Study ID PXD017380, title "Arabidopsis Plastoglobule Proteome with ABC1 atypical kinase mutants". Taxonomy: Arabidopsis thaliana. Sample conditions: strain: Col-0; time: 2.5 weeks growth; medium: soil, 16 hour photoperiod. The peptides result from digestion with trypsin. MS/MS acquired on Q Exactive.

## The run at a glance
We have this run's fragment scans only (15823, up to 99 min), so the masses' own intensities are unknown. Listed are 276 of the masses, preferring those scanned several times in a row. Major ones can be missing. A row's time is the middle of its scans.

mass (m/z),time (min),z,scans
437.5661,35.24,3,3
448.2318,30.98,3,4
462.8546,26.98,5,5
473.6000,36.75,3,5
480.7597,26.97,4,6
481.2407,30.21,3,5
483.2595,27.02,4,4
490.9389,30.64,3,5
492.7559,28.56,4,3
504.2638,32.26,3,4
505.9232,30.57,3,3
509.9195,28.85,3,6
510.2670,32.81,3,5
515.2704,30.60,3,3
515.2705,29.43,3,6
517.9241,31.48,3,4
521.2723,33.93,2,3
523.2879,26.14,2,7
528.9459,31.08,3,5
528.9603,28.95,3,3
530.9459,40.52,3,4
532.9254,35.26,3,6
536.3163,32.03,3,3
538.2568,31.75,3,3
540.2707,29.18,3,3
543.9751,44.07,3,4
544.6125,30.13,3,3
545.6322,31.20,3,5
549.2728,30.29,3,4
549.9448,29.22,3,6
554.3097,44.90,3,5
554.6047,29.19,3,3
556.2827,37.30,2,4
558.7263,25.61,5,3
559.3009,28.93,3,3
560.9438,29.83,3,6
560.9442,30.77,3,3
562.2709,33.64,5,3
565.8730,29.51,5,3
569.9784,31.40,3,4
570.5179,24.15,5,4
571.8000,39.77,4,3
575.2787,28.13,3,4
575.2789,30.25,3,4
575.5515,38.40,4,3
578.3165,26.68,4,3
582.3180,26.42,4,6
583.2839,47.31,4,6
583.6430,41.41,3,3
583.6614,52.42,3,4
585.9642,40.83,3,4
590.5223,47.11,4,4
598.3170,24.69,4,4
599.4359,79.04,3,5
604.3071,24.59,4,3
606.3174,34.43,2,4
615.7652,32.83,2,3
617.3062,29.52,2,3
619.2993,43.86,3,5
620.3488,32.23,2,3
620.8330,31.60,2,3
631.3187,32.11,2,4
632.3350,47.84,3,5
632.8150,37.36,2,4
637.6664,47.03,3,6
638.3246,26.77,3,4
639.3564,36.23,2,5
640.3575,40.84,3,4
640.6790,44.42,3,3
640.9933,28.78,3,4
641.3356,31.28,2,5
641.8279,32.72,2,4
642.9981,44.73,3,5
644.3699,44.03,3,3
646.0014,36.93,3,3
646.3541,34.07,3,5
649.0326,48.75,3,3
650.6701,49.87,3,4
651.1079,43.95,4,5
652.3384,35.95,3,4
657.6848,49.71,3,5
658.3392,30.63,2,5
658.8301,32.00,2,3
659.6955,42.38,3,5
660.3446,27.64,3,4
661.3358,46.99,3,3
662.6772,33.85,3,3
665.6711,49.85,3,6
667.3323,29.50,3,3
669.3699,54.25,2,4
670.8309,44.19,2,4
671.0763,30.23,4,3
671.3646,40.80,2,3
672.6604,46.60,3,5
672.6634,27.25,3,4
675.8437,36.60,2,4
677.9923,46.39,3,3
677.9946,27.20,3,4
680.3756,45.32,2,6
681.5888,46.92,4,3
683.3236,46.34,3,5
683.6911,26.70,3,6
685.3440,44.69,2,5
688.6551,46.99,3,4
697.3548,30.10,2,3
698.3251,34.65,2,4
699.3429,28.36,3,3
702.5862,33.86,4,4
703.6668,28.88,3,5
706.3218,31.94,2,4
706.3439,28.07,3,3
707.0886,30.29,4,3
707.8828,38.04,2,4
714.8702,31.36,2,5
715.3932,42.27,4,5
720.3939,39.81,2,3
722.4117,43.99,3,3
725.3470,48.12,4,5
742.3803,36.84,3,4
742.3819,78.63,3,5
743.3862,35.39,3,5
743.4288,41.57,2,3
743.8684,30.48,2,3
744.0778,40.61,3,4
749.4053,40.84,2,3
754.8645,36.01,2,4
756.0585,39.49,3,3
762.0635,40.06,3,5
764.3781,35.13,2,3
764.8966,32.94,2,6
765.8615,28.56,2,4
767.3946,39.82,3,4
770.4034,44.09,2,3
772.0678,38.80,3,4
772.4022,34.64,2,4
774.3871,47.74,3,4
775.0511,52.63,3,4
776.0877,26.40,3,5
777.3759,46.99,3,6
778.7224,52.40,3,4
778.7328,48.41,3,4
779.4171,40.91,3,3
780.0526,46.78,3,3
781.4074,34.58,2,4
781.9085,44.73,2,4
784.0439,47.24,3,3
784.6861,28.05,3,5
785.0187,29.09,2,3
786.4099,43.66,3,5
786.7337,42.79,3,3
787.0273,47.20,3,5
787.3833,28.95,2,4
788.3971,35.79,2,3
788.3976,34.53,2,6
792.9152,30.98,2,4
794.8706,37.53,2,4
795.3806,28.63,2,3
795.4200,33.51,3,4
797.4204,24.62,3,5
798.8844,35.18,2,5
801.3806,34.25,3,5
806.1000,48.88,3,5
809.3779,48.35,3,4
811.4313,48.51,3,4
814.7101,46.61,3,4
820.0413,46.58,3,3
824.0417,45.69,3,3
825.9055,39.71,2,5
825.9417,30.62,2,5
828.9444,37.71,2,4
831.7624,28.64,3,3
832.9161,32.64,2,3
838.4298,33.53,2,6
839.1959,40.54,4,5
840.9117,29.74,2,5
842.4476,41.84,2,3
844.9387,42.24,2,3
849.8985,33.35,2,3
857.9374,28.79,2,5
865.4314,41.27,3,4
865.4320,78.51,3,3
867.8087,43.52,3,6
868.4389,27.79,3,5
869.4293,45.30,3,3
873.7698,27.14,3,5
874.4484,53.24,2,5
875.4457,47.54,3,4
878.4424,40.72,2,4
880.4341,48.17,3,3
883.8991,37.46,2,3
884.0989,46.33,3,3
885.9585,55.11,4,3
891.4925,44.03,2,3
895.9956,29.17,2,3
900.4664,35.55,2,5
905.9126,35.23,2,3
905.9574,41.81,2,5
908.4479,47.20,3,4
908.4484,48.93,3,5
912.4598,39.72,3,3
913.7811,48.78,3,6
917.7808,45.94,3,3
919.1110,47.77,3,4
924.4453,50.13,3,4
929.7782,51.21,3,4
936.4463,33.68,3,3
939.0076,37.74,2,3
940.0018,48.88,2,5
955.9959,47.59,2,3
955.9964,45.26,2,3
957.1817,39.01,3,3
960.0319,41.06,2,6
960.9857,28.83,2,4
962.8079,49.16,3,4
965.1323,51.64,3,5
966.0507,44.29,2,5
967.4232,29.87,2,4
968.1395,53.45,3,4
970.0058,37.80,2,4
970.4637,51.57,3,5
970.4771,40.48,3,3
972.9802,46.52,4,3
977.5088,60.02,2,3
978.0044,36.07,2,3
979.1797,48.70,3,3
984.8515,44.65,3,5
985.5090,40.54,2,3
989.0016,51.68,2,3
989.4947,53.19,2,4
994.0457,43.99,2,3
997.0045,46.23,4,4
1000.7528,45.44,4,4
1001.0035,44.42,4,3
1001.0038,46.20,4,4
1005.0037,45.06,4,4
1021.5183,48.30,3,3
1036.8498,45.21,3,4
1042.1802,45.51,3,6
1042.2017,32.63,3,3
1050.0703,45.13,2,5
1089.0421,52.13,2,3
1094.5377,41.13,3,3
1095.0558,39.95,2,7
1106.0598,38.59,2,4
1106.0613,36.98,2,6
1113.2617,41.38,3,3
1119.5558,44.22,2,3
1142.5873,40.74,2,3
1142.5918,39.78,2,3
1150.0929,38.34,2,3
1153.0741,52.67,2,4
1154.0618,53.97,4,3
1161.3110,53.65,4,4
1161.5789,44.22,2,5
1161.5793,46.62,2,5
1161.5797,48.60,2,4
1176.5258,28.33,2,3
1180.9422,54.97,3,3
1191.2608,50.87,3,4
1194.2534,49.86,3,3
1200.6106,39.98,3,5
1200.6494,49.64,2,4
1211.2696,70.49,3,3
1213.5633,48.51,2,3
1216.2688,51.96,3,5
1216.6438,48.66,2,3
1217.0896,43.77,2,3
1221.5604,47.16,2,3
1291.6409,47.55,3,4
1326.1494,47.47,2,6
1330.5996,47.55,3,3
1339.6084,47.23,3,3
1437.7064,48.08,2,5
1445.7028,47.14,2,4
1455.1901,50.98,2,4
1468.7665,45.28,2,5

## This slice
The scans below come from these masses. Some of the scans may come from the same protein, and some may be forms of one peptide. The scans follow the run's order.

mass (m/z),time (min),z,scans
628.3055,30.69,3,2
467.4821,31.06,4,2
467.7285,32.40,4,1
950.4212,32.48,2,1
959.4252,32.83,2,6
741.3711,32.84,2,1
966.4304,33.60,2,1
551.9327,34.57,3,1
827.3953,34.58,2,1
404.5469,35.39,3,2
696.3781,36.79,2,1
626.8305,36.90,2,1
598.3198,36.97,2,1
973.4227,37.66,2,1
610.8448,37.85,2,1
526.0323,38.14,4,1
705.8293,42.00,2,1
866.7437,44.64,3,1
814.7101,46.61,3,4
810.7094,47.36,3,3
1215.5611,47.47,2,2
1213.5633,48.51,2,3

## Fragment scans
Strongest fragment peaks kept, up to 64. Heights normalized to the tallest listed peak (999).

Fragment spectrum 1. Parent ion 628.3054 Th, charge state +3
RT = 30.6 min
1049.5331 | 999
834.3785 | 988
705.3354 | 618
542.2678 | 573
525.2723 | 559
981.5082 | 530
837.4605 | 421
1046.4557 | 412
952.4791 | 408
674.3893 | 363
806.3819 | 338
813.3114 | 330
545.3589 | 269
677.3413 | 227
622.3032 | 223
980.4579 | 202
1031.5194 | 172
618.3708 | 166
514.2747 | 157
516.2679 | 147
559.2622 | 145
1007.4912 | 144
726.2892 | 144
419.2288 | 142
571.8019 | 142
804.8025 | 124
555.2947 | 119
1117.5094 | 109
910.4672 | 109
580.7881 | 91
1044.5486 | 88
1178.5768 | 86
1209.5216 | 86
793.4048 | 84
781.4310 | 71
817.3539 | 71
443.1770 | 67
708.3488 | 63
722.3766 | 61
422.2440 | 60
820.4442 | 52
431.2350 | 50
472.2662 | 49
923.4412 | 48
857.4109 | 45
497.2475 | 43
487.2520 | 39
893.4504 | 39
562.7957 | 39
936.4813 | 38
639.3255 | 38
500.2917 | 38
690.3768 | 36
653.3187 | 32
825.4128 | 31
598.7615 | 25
Top hit: no peptide assigned

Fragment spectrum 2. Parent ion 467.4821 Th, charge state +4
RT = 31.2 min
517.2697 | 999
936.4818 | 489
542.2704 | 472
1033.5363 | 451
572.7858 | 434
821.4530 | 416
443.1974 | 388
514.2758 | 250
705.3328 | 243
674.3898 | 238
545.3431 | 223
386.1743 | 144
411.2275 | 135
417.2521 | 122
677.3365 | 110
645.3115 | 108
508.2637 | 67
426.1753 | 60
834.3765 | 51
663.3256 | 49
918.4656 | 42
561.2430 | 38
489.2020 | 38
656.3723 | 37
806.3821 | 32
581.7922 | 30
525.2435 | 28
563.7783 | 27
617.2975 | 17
Top hit: NRDGVYEPDFEKLER
Assignment confidence: 99%
Alternatives: nothing close
Fragment matches: 517.2697 is y(8)^2+, 936.4818 is y(7), 542.2704 is b(5), 1033.5363 is y(8), 572.7858 is y(9)-H2O^2+, 821.4530 is y(6), 443.1974 is b(4), 514.2758 is a(5), 705.3328 is b(6), 674.3898 is y(5), 545.3431 is y(4), 386.1743 is b(3), 411.2275 is y(6)^2+, 417.2521 is y(3), 677.3365 is a(6), 508.2637 is y(8)-H2O^2+, 426.1753 is b(4)-NH3, 834.3765 is b(7), 663.3256 is y(10)^2+, 918.4656 is y(7)-H2O, 489.2020 is internal EPDF, 656.3723 is y(5)-H2O, 806.3821 is a(7), 581.7922 is y(9)^2+, 525.2435 is b(5)-NH3, 617.2975 is internal PDFEK

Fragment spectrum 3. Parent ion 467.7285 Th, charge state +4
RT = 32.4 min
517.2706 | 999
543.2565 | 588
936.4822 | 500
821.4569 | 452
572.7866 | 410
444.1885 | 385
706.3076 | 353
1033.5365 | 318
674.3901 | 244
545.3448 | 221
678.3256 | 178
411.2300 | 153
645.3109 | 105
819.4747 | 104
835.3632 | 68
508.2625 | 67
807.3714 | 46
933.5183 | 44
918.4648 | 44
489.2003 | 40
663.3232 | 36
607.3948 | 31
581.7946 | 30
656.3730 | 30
Relative to scan 2, the neutral mass is about 0.99 Da heavier. Recurring here: scan 2's y(5), y(6), y(6)^2+, y(7), y(8), y(8)^2+, y(9)^2+ and y(10)^2+. Shifted by that mass: scan 2's b(4) to 444.1885, b(5) to 543.2565, b(7) to 835.3632.
Top hit: N(+0.98)RDGVYEPDFEKLER
Assignment confidence: 90%
Alternatives: nothing close
Fragment matches: 517.2706 is y(8)^2+, 543.2565 is b(5), 936.4822 is y(7), 821.4569 is y(6), 572.7866 is y(9)-H2O^2+, 444.1885 is b(4), 1033.5365 is y(8), 674.3901 is y(5), 545.3448 is y(4), 411.2300 is y(6)^2+, 835.3632 is b(7), 508.2625 is y(8)-H2O^2+, 807.3714 is a(7), 918.4648 is y(7)-H2O, 489.2003 is internal EPDF, 663.3232 is y(10)^2+, 581.7946 is y(9)^2+, 656.3730 is y(5)-H2O

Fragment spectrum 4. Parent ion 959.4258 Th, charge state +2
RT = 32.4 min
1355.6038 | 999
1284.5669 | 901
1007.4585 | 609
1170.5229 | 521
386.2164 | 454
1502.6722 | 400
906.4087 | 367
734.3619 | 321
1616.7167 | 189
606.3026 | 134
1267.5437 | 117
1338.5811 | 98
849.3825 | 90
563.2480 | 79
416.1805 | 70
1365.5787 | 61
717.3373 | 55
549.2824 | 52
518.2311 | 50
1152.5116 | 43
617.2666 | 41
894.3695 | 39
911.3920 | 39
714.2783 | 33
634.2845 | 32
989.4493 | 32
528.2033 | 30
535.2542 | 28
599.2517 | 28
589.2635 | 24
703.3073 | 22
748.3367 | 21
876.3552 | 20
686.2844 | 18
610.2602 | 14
Top hit: TAENFANYTGDQGYPGGR
Assignment confidence: 99%
Alternatives: nothing close
Fragment matches: 1355.6038 is y(13), 1284.5669 is y(12), 1007.4585 is y(10), 1170.5229 is y(11), 386.2164 is y(4), 1502.6722 is y(14), 906.4087 is y(9), 734.3619 is y(7), 1616.7167 is y(15), 606.3026 is y(6), 1267.5437 is y(12)-NH3, 1338.5811 is y(13)-NH3, 849.3825 is y(8), 563.2480 is b(5), 416.1805 is b(4), 717.3373 is y(7)-NH3, 549.2824 is y(5), 1152.5116 is y(11)-H2O, 894.3695 is b(8)-NH3, 911.3920 is b(8), 634.2845 is b(6), 989.4493 is y(10)-H2O, 535.2542 is a(5), 748.3367 is b(7)

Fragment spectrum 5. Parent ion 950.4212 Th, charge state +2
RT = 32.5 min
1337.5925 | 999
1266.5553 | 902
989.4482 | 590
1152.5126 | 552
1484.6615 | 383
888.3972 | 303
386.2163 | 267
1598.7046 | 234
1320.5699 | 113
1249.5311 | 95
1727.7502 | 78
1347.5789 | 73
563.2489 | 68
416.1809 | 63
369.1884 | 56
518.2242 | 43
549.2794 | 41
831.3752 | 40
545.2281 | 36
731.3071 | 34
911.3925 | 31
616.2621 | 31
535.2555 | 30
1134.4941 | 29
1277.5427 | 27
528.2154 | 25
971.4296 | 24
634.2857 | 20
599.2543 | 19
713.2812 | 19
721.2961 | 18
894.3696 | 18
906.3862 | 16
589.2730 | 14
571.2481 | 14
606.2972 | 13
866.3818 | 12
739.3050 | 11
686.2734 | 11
Relative to scan 4, the neutral mass is about 18.01 Da lighter. The peaks in common include scan 4's b(4), b(5), b(6), b(8), y(4), y(5) and y(6). Shifted by that mass: that scan's y(8) to 831.3752, y(9) to 888.3972, y(10) to 989.4482, y(11) to 1152.5126, y(12) to 1266.5553.
Top hit: TAENFANYTGD(-18.01)QGYPGGR
Assignment confidence: 85%
Alternatives: nothing close
Fragment matches: 1337.5925 is y(13), 1266.5553 is y(12), 989.4482 is y(10), 1152.5126 is y(11), 1484.6615 is y(14), 888.3972 is y(9), 386.2163 is y(4), 1598.7046 is y(15), 1320.5699 is y(13)-NH3, 1249.5311 is y(12)-NH3, 1727.7502 is y(16), 563.2489 is b(5), 416.1809 is b(4), 369.1884 is y(4)-NH3, 549.2794 is y(5), 831.3752 is y(8), 731.3071 is b(7)-NH3, 911.3925 is b(8), 535.2555 is a(5), 1134.4941 is y(11)-H2O, 971.4296 is y(10)-H2O, 634.2857 is b(6), 894.3696 is b(8)-NH3, 589.2730 is y(6)-NH3, 606.2972 is y(6)

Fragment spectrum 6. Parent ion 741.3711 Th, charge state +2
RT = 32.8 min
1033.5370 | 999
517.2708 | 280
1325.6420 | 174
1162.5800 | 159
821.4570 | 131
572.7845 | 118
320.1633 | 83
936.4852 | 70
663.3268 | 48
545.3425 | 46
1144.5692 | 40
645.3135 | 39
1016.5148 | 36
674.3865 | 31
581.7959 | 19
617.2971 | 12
Compared with scan 2, the neutral mass is about 385.17 Da lighter. Shared peaks include scan 2's y(4), y(5), y(6), y(7), y(8), y(8)^2+, y(9)^2+ and y(10)^2+. Shifted by that mass: that scan's b(6) to 320.1633 (b(3) here).
Top hit: GVYEPDFEKLER
Assignment confidence: 99%
Alternatives: nothing close
Fragment matches: 1033.5370 is y(8), 517.2708 is y(8)^2+, 1325.6420 is y(10), 1162.5800 is y(9), 821.4570 is y(6), 572.7845 is y(9)-H2O^2+, 320.1633 is b(3), 936.4852 is y(7), 663.3268 is y(10)^2+, 545.3425 is y(4), 1144.5692 is y(9)-H2O, 645.3135 is b(11)-H2O^2+, 1016.5148 is y(8)-NH3, 674.3865 is y(5), 581.7959 is y(9)^2+, 617.2971 is internal PDFEK

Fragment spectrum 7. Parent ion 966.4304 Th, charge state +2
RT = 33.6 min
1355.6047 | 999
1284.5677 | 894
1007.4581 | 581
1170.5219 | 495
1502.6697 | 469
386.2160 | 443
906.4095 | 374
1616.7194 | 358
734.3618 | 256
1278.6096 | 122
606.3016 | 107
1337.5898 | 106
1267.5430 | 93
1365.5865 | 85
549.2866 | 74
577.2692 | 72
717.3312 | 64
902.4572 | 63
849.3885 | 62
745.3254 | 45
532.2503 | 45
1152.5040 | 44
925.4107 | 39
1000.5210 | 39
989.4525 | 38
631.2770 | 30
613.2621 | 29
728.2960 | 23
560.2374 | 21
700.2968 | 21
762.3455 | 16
Relative to scan 4, this peptide measures about 14.01 Da heavier. The peaks in common include scan 4's y(8), y(9), y(10), y(11), y(12), y(13), y(14) and y(15). Moved by the same mass: scan 4's b(5) to 577.2692, b(7) to 762.3455, b(8) to 925.4107.
Top hit: TAE(+14.02)NFANYTGDQGYPGGR
Assignment confidence: 85%
Alternatives: nothing close
Fragment matches: 1355.6047 is y(13), 1284.5677 is y(12), 1007.4581 is y(10), 1170.5219 is y(11), 1502.6697 is y(14), 386.2160 is y(4), 906.4095 is y(9), 1616.7194 is y(15), 734.3618 is y(7), 606.3016 is y(6), 1337.5898 is y(13)-H2O, 1267.5430 is y(12)-NH3, 1365.5865 is b(13)-H2O, 549.2866 is y(5), 577.2692 is b(5), 717.3312 is y(7)-NH3, 849.3885 is y(8), 745.3254 is b(7)-NH3, 532.2503 is y(5)-NH3, 1152.5040 is y(11)-H2O, 925.4107 is b(8), 989.4525 is y(10)-H2O, 631.2770 is b(6)-NH3, 560.2374 is b(5)-NH3, 762.3455 is b(7)

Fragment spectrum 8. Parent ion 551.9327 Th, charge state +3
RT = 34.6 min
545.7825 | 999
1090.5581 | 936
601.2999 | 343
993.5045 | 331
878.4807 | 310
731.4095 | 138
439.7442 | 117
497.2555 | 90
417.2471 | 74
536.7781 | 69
Top hit: DGVYEPDFEK(+57.02)LER
Assignment confidence: 35%
Alternatives: nothing close
Fragment matches: 545.7825 is y(8)^2+, 1090.5581 is y(8), 601.2999 is y(9)-H2O^2+, 993.5045 is y(7), 878.4807 is y(6), 731.4095 is y(5), 439.7442 is y(6)^2+, 497.2555 is y(7)^2+, 417.2471 is y(3), 536.7781 is y(8)-H2O^2+

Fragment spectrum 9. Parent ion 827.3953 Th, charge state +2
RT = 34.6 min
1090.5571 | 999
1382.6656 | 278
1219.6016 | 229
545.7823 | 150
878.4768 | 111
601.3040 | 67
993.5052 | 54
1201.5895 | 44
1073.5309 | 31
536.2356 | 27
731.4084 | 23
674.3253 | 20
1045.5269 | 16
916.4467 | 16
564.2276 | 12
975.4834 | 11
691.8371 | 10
Top hit: DGVYEPDFEK(+57.02)LER
Assignment confidence: 60%
Alternatives: DGVYEPDFE(+57.02)KLER - 5%; DGVYEPDFEKLE(+57.02)R - 5%
These differ only in where the modification sits.
Fragment matches for the first candidate: 1090.5571 is y(8), 1382.6656 is y(10), 1219.6016 is y(9), 545.7823 is y(8)^2+, 878.4768 is y(6), 601.3040 is y(9)-H2O^2+, 993.5052 is y(7), 1201.5895 is y(9)-H2O, 1073.5309 is y(8)-NH3, 536.2356 is a(5), 731.4084 is y(5), 564.2276 is b(5), 691.8371 is y(10)^2+

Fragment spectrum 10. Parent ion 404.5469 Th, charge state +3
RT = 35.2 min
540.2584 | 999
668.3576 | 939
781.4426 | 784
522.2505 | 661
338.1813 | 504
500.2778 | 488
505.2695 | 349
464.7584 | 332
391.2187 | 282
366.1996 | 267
Top hit: DPAFLKW(+15.99)YR
Assignment confidence: 90%
Alternatives: nothing close
Fragment matches: 540.2584 is y(3), 668.3576 is y(4), 781.4426 is y(5), 522.2505 is y(3)-H2O, 338.1813 is y(2), 500.2778 is y(7)^2+, 464.7584 is y(6)^2+, 391.2187 is y(5)^2+

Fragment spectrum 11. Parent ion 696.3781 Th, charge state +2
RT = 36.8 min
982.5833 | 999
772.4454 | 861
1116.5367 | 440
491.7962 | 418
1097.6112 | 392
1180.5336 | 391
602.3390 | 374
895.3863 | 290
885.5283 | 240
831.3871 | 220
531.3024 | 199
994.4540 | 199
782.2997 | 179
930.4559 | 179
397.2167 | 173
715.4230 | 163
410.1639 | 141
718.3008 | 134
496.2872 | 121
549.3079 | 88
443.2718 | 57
Top hit: FFDPLGLAGK(+57.02)NR
Assignment confidence: 70%
Alternatives: nothing close
Fragment matches: 982.5833 is y(9), 772.4454 is y(7), 491.7962 is y(9)^2+, 1097.6112 is y(10), 602.3390 is y(5), 885.5283 is y(8), 531.3024 is y(4), 715.4230 is y(6), 549.3079 is y(10)^2+, 443.2718 is y(8)^2+

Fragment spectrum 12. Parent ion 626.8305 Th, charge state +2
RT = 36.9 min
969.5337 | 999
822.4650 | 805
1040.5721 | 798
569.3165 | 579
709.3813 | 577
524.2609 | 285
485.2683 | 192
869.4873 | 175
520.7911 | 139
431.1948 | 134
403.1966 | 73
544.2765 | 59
Against scan 10, this peptide measures about 41.03 Da heavier. Moved by the same mass, divided by the ion's charge: that scan's y(4) to 709.3813, y(5) to 822.4650, y(6)^2+ to 485.2683, y(7)^2+ to 520.7911.
Top hit: DPAFLK(+57.02)WYR
Assignment confidence: 90%
Alternatives: nothing close
Fragment matches: 969.5337 is y(6), 822.4650 is y(5), 1040.5721 is y(7), 569.3165 is y(8)^2+, 709.3813 is y(4), 524.2609 is y(3), 485.2683 is y(6)^2+, 520.7911 is y(7)^2+, 431.1948 is b(4), 403.1966 is a(4), 544.2765 is b(5)

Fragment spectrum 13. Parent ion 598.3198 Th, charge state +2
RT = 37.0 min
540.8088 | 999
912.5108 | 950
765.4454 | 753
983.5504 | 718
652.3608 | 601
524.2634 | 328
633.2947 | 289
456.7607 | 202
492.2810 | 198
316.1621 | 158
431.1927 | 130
Against scan 12, this peptide measures about 57.02 Da lighter. The peaks in common include that scan's b(4) and y(3). Shifted by that mass, divided by the ion's charge: scan 12's y(4) to 652.3608, y(5) to 765.4454, y(6) to 912.5108, y(6)^2+ to 456.7607, y(7) to 983.5504.
Top hit: DPAFLKWYR
Assignment confidence: 99%
Alternatives: nothing close
Fragment matches: 540.8088 is y(8)^2+, 912.5108 is y(6), 765.4454 is y(5), 983.5504 is y(7), 652.3608 is y(4), 524.2634 is y(3), 456.7607 is y(6)^2+, 492.2810 is y(7)^2+, 431.1927 is b(4)

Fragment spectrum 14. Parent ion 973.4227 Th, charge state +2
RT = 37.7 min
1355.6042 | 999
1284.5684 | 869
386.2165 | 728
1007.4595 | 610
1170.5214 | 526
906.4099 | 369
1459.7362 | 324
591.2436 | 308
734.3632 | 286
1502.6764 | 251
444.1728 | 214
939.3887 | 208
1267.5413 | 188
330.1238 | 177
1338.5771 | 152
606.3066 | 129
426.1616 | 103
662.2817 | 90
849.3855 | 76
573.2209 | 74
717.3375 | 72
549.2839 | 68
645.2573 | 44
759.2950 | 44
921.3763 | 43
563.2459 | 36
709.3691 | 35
Against scan 4, this peptide measures about 27.99 Da heavier. Shared peaks include scan 4's y(7), y(8), y(9), y(10), y(11), y(12), y(13) and y(14). Moved by the same mass: that scan's b(4) to 444.1728, b(5) to 591.2436, b(6) to 662.2817, b(8) to 939.3887.
Top hit: (+27.99)-TAENFANYTGDQGYPGGR
Assignment confidence: 50%
Alternatives: T(+27.99)AENFANYTGDQGYPGGR - 35%
These differ only in where the modification sits.
Fragment matches for the first candidate: 1355.6042 is y(13), 1284.5684 is y(12), 386.2165 is y(4), 1007.4595 is y(10), 1170.5214 is y(11), 906.4099 is y(9), 591.2436 is b(5), 734.3632 is y(7), 1502.6764 is y(14), 444.1728 is b(4), 939.3887 is b(8), 1267.5413 is y(12)-NH3, 1338.5771 is y(13)-NH3, 606.3066 is y(6), 426.1616 is b(4)-H2O, 662.2817 is b(6), 849.3855 is y(8), 717.3375 is y(7)-NH3, 549.2839 is y(5), 645.2573 is b(6)-NH3, 759.2950 is b(7)-NH3, 921.3763 is b(8)-H2O, 563.2459 is a(5)

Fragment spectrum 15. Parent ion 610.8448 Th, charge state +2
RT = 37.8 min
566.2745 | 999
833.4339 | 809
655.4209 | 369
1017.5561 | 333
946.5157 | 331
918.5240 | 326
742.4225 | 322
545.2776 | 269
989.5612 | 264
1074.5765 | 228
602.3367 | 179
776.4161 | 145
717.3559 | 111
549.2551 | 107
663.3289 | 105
Top hit: RFFDPLGLAGK
Assignment confidence: 99%
Alternatives: nothing close
Fragment matches: 566.2745 is b(4), 833.4339 is b(7), 655.4209 is y(7), 1017.5561 is b(9), 946.5157 is b(8), 918.5240 is a(8), 989.5612 is a(9), 1074.5765 is b(10), 602.3367 is p-NH3^2+, 776.4161 is b(6), 663.3289 is b(5)

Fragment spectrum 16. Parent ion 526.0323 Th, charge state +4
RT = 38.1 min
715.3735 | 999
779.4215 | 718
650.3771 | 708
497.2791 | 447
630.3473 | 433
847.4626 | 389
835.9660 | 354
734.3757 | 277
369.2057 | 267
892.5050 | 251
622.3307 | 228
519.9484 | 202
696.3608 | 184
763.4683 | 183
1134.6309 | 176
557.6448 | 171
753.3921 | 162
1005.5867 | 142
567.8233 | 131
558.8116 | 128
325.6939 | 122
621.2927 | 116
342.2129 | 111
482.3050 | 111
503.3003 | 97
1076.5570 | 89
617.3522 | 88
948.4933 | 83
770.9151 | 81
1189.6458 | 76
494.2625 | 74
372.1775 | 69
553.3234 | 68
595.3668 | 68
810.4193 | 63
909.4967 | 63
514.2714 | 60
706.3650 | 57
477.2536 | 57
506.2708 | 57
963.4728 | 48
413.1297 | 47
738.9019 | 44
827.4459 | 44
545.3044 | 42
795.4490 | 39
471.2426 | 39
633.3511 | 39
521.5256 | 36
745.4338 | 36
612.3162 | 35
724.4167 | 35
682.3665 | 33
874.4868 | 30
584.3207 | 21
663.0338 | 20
Top hit: DPAFLKWYREAELIHGR
Assignment confidence: 99%
Alternatives: nothing close
Fragment matches: 715.3735 is y(11)^2+, 779.4215 is y(12)^2+, 497.2791 is y(16)^4+, 630.3473 is y(15)^3+, 835.9660 is y(13)^2+, 369.2057 is y(3), 622.3307 is y(10)^2+, 519.9484 is y(12)^3+, 557.6448 is y(13)^3+, 770.9151 is y(12)-NH3^2+, 595.3668 is y(5), 810.4193 is b(13)^2+, 909.4967 is y(14)^2+, 706.3650 is y(11)-H2O^2+, 477.2536 is y(11)^3+, 827.4459 is y(13)-NH3^2+, 795.4490 is y(7), 521.5256 is p-H2O^4+, 724.4167 is y(6)

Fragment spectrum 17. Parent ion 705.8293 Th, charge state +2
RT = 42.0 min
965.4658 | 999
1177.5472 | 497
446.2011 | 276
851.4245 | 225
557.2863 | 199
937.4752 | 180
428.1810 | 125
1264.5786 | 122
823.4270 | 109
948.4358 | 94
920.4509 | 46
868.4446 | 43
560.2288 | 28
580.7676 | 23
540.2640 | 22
Top hit: RWVDFFNPDSQ
Assignment confidence: 99%
Alternatives: nothing close
Fragment matches: 965.4658 is b(7), 1177.5472 is b(9), 851.4245 is b(6), 557.2863 is b(4), 937.4752 is a(7), 428.1810 is y(4)-H2O, 1264.5786 is b(10), 823.4270 is a(6), 948.4358 is b(7)-NH3, 560.2288 is y(5), 580.7676 is b(9)-NH3^2+, 540.2640 is b(4)-NH3

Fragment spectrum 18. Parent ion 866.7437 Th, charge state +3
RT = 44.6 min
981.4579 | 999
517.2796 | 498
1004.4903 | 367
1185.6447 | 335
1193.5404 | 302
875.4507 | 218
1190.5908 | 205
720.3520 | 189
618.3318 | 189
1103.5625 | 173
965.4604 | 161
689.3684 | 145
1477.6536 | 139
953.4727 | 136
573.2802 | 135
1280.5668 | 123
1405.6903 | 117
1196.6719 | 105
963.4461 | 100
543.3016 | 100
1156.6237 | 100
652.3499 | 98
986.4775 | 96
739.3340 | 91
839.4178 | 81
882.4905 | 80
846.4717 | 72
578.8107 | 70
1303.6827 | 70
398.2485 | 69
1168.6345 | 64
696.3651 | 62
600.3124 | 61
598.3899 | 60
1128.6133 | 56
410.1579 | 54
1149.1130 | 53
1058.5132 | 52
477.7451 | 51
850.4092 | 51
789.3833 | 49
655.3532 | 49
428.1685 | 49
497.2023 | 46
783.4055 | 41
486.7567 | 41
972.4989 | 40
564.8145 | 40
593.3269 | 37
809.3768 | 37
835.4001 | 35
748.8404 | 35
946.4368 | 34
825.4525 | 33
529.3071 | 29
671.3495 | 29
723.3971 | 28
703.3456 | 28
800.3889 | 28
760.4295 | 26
Top hit: RW(+15.99)VDFFNPDSQSVEWATPWSK
Assignment confidence: 70%
Alternatives: nothing close
Fragment matches: 981.4579 is b(7), 517.2796 is y(4), 1004.4903 is y(8), 1193.5404 is b(9), 875.4507 is y(7), 1190.5908 is y(10), 720.3520 is b(5), 618.3318 is y(5), 1103.5625 is y(9), 689.3684 is y(6), 1477.6536 is b(12)-H2O, 953.4727 is a(7), 573.2802 is b(4), 1280.5668 is b(10), 1405.6903 is y(12), 963.4461 is b(7)-H2O, 986.4775 is y(8)-H2O, 739.3340 is b(12)-H2O^2+, 600.3124 is y(5)-H2O, 850.4092 is b(6)-NH3, 809.3768 is y(14)^2+, 946.4368 is b(15)-H2O^2+, 671.3495 is y(6)-H2O, 703.3456 is y(12)^2+, 800.3889 is y(14)-H2O^2+

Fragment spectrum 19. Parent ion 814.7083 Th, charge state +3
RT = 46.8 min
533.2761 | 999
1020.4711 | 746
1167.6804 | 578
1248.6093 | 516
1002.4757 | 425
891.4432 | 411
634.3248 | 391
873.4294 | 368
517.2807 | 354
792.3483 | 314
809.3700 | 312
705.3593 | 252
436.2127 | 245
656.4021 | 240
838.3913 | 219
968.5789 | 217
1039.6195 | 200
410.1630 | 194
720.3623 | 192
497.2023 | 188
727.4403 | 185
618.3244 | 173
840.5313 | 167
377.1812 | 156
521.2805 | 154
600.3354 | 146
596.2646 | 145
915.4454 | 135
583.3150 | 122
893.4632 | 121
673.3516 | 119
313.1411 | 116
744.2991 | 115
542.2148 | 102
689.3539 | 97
Top hit: WVDFFNPDSQSVEWATPW(+15.99)SK
Assignment confidence: 25%
Alternatives: WVDFFNPDSQSVEWATP(+15.99)WSK - 5%
These differ only in where the modification sits.
Fragment matches for the first candidate: 533.2761 is y(4), 1002.4757 is y(8)-H2O, 891.4432 is y(7), 634.3248 is y(5), 873.4294 is y(7)-H2O, 792.3483 is b(6)-NH3, 809.3700 is b(6), 705.3593 is y(6)

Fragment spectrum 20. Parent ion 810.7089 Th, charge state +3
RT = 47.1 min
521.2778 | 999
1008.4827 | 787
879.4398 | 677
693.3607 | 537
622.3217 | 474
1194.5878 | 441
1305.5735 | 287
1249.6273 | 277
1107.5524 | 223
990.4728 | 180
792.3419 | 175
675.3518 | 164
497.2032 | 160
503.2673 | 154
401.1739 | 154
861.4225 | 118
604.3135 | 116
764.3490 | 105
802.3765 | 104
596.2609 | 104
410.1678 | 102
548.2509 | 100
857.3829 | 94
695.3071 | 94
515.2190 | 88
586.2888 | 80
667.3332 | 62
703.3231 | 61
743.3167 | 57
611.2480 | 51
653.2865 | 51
Top hit: WVDFFNPDSQSVEWATPW(+3.99)SK
Assignment confidence: 40%
Alternatives: nothing close
Fragment matches: 521.2778 is y(4), 1008.4827 is y(8), 879.4398 is y(7), 693.3607 is y(6), 622.3217 is y(5), 1194.5878 is y(10), 1107.5524 is y(9), 990.4728 is y(8)-H2O, 792.3419 is b(6)-NH3, 675.3518 is y(6)-H2O, 503.2673 is y(4)-H2O, 861.4225 is y(7)-H2O, 604.3135 is y(5)-H2O, 802.3765 is y(14)-H2O^2+, 548.2509 is b(4)

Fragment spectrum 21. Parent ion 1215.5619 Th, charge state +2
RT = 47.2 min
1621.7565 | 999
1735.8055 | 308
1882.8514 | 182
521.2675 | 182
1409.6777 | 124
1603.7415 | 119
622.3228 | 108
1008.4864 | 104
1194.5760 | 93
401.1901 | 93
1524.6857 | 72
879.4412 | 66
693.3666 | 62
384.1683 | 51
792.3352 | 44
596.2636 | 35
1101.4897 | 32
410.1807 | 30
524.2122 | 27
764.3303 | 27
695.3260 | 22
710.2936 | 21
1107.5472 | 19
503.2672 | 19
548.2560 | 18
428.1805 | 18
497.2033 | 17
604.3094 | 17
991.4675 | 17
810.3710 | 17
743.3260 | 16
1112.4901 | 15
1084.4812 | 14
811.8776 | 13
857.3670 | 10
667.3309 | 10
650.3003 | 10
Top hit: WVDFFNPDSQSVEWATPW(+3.99)SK
Assignment confidence: 85%
Alternatives: nothing close
Fragment matches: 1621.7565 is y(14), 1735.8055 is y(15), 1882.8514 is y(16), 521.2675 is y(4), 1409.6777 is y(12), 1603.7415 is y(14)-H2O, 622.3228 is y(5), 1008.4864 is y(8), 1194.5760 is y(10), 401.1901 is b(3), 1524.6857 is y(13), 879.4412 is y(7), 693.3666 is y(6), 792.3352 is b(6)-NH3, 695.3260 is b(5), 1107.5472 is y(9), 503.2672 is y(4)-H2O, 548.2560 is b(4), 428.1805 is internal PDSQ, 604.3094 is y(5)-H2O, 991.4675 is y(8)-NH3, 667.3309 is a(5)

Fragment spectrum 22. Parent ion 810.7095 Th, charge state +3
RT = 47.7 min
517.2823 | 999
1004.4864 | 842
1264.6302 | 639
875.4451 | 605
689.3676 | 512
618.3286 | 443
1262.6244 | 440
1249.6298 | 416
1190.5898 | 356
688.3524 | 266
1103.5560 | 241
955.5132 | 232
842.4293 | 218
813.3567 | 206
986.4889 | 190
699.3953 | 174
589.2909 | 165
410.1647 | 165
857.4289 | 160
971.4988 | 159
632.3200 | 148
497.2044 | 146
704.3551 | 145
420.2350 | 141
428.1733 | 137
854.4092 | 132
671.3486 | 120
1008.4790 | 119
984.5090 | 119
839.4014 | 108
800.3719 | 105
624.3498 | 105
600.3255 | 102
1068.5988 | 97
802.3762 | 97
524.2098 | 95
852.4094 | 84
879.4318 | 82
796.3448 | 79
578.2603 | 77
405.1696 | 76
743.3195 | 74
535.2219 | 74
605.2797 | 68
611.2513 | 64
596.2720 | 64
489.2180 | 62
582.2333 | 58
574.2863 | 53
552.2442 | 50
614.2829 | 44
Top hit: W(+3.99)VDFFNPDSQSVEWATPWSK
Assignment confidence: 85%
Alternatives: nothing close
Fragment matches: 517.2823 is y(4), 1004.4864 is y(8), 875.4451 is y(7), 689.3676 is y(6), 618.3286 is y(5), 1190.5898 is y(10), 1103.5560 is y(9), 813.3567 is b(6), 986.4889 is y(8)-H2O, 857.4289 is y(7)-H2O, 671.3486 is y(6)-H2O, 800.3719 is y(14)-H2O^2+, 600.3255 is y(5)-H2O, 796.3448 is b(6)-NH3, 405.1696 is b(3), 552.2442 is b(4), 614.2829 is internal PDSQSV

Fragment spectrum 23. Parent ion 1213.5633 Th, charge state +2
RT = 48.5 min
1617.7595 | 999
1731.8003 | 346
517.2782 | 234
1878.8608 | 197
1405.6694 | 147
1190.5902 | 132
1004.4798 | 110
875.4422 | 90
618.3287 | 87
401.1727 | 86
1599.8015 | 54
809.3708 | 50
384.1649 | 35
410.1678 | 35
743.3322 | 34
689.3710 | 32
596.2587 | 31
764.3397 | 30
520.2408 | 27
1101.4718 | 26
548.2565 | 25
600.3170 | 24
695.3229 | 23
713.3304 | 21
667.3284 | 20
Compared with scan 22, this peptide measures about 3.99 Da lighter. The peaks in common include that scan's y(4), y(5), y(6), y(7), y(8) and y(10). Moved by the same mass: scan 22's b(4) to 548.2565, b(6) to 809.3708.
Top hit: WVDFFNPDSQSVEWATPWSK
Assignment confidence: 99%
Alternatives: nothing close
Fragment matches: 1617.7595 is y(14), 1731.8003 is y(15), 517.2782 is y(4), 1878.8608 is y(16), 1405.6694 is y(12), 1190.5902 is y(10), 1004.4798 is y(8), 875.4422 is y(7), 618.3287 is y(5), 809.3708 is b(6), 689.3710 is y(6), 548.2565 is b(4), 600.3170 is y(5)-H2O, 695.3229 is b(5), 667.3284 is a(5)

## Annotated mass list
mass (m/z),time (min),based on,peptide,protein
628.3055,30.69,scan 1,unlabelled,-
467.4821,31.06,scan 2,NRDGVYEPDFEKLER,"Chlorophyll a-b binding protein, chloroplastic (A0A654EA44)"
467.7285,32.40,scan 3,N(+0.98)RDGVYEPDFEKLER,"Chlorophyll a-b binding protein, chloroplastic (A0A654EA44)"
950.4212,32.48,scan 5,TAENFANYTGD(-18.01)QGYPGGR,"Chlorophyll a-b binding protein, chloroplastic (A0A654EA44)"
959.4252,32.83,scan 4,TAENFANYTGDQGYPGGR,"Chlorophyll a-b binding protein, chloroplastic (A0A654EA44)"
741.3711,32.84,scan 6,GVYEPDFEKLER,"Chlorophyll a-b binding protein, chloroplastic (A0A654EA44)"
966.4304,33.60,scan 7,TAE(+14.02)NFANYTGDQGYPGGR,"Chlorophyll a-b binding protein, chloroplastic (A0A654EA44)"
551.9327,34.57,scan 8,DGVYEPDFEK(+57.02)LER (only a guess),"Chlorophyll a-b binding protein, chloroplastic (A0A654EA44), if the peptide is right"
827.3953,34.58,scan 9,DGVYEPDFEK(+57.02)LER (uncertain),"Chlorophyll a-b binding protein, chloroplastic (A0A654EA44), if the peptide is right"
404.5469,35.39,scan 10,DPAFLKW(+15.99)YR,"Chlorophyll a-b binding protein, chloroplastic (A0A654EA44)"
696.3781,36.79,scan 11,FFDPLGLAGK(+57.02)NR (uncertain),"Chlorophyll a-b binding protein, chloroplastic (A0A654EA44), if the peptide is right"
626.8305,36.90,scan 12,DPAFLK(+57.02)WYR,"Chlorophyll a-b binding protein, chloroplastic (A0A654EA44)"
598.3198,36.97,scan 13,DPAFLKWYR,"Chlorophyll a-b binding protein, chloroplastic (A0A654EA44)"
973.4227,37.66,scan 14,(+27.99)-TAENFANYTGDQGYPGGR (site uncertain),"Chlorophyll a-b binding protein, chloroplastic (A0A654EA44)"
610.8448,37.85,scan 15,RFFDPLGLAGK,"Chlorophyll a-b binding protein, chloroplastic (A0A654EA44)"
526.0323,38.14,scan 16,DPAFLKWYREAELIHGR,"Chlorophyll a-b binding protein, chloroplastic (A0A654EA44)"
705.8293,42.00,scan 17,RWVDFFNPDSQ,"Chlorophyll a-b binding protein, chloroplastic (A0A654EA44)"
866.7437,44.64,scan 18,RW(+15.99)VDFFNPDSQSVEWATPWSK (uncertain),"Chlorophyll a-b binding protein, chloroplastic (A0A654EA44), if the peptide is right"
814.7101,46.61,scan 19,WVDFFNPDSQSVEWATPW(+15.99)SK (only a guess),"Chlorophyll a-b binding protein, chloroplastic (A0A654EA44), if the peptide is right"
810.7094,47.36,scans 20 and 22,W(+3.99)VDFFNPDSQSVEWATPWSK,"Chlorophyll a-b binding protein, chloroplastic (A0A654EA44)"
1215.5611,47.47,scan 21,WVDFFNPDSQSVEWATPW(+3.99)SK,"Chlorophyll a-b binding protein, chloroplastic (A0A654EA44)"
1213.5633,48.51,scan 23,WVDFFNPDSQSVEWATPWSK,"Chlorophyll a-b binding protein, chloroplastic (A0A654EA44)"

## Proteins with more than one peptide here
- Scans 2, 3, 4, 5, 6, 7, 10, 12, 13, 14, 15, 16, 17, 21, 22 and 23: 8 peptides of Chlorophyll a-b binding protein, chloroplastic (AN1_LOCUS1714, A0A654EA44). These scans cover residues 91-107 and 160-223 of its 258 residues. Scans 8, 9, 11, 18, 19 and 20 may belong here too.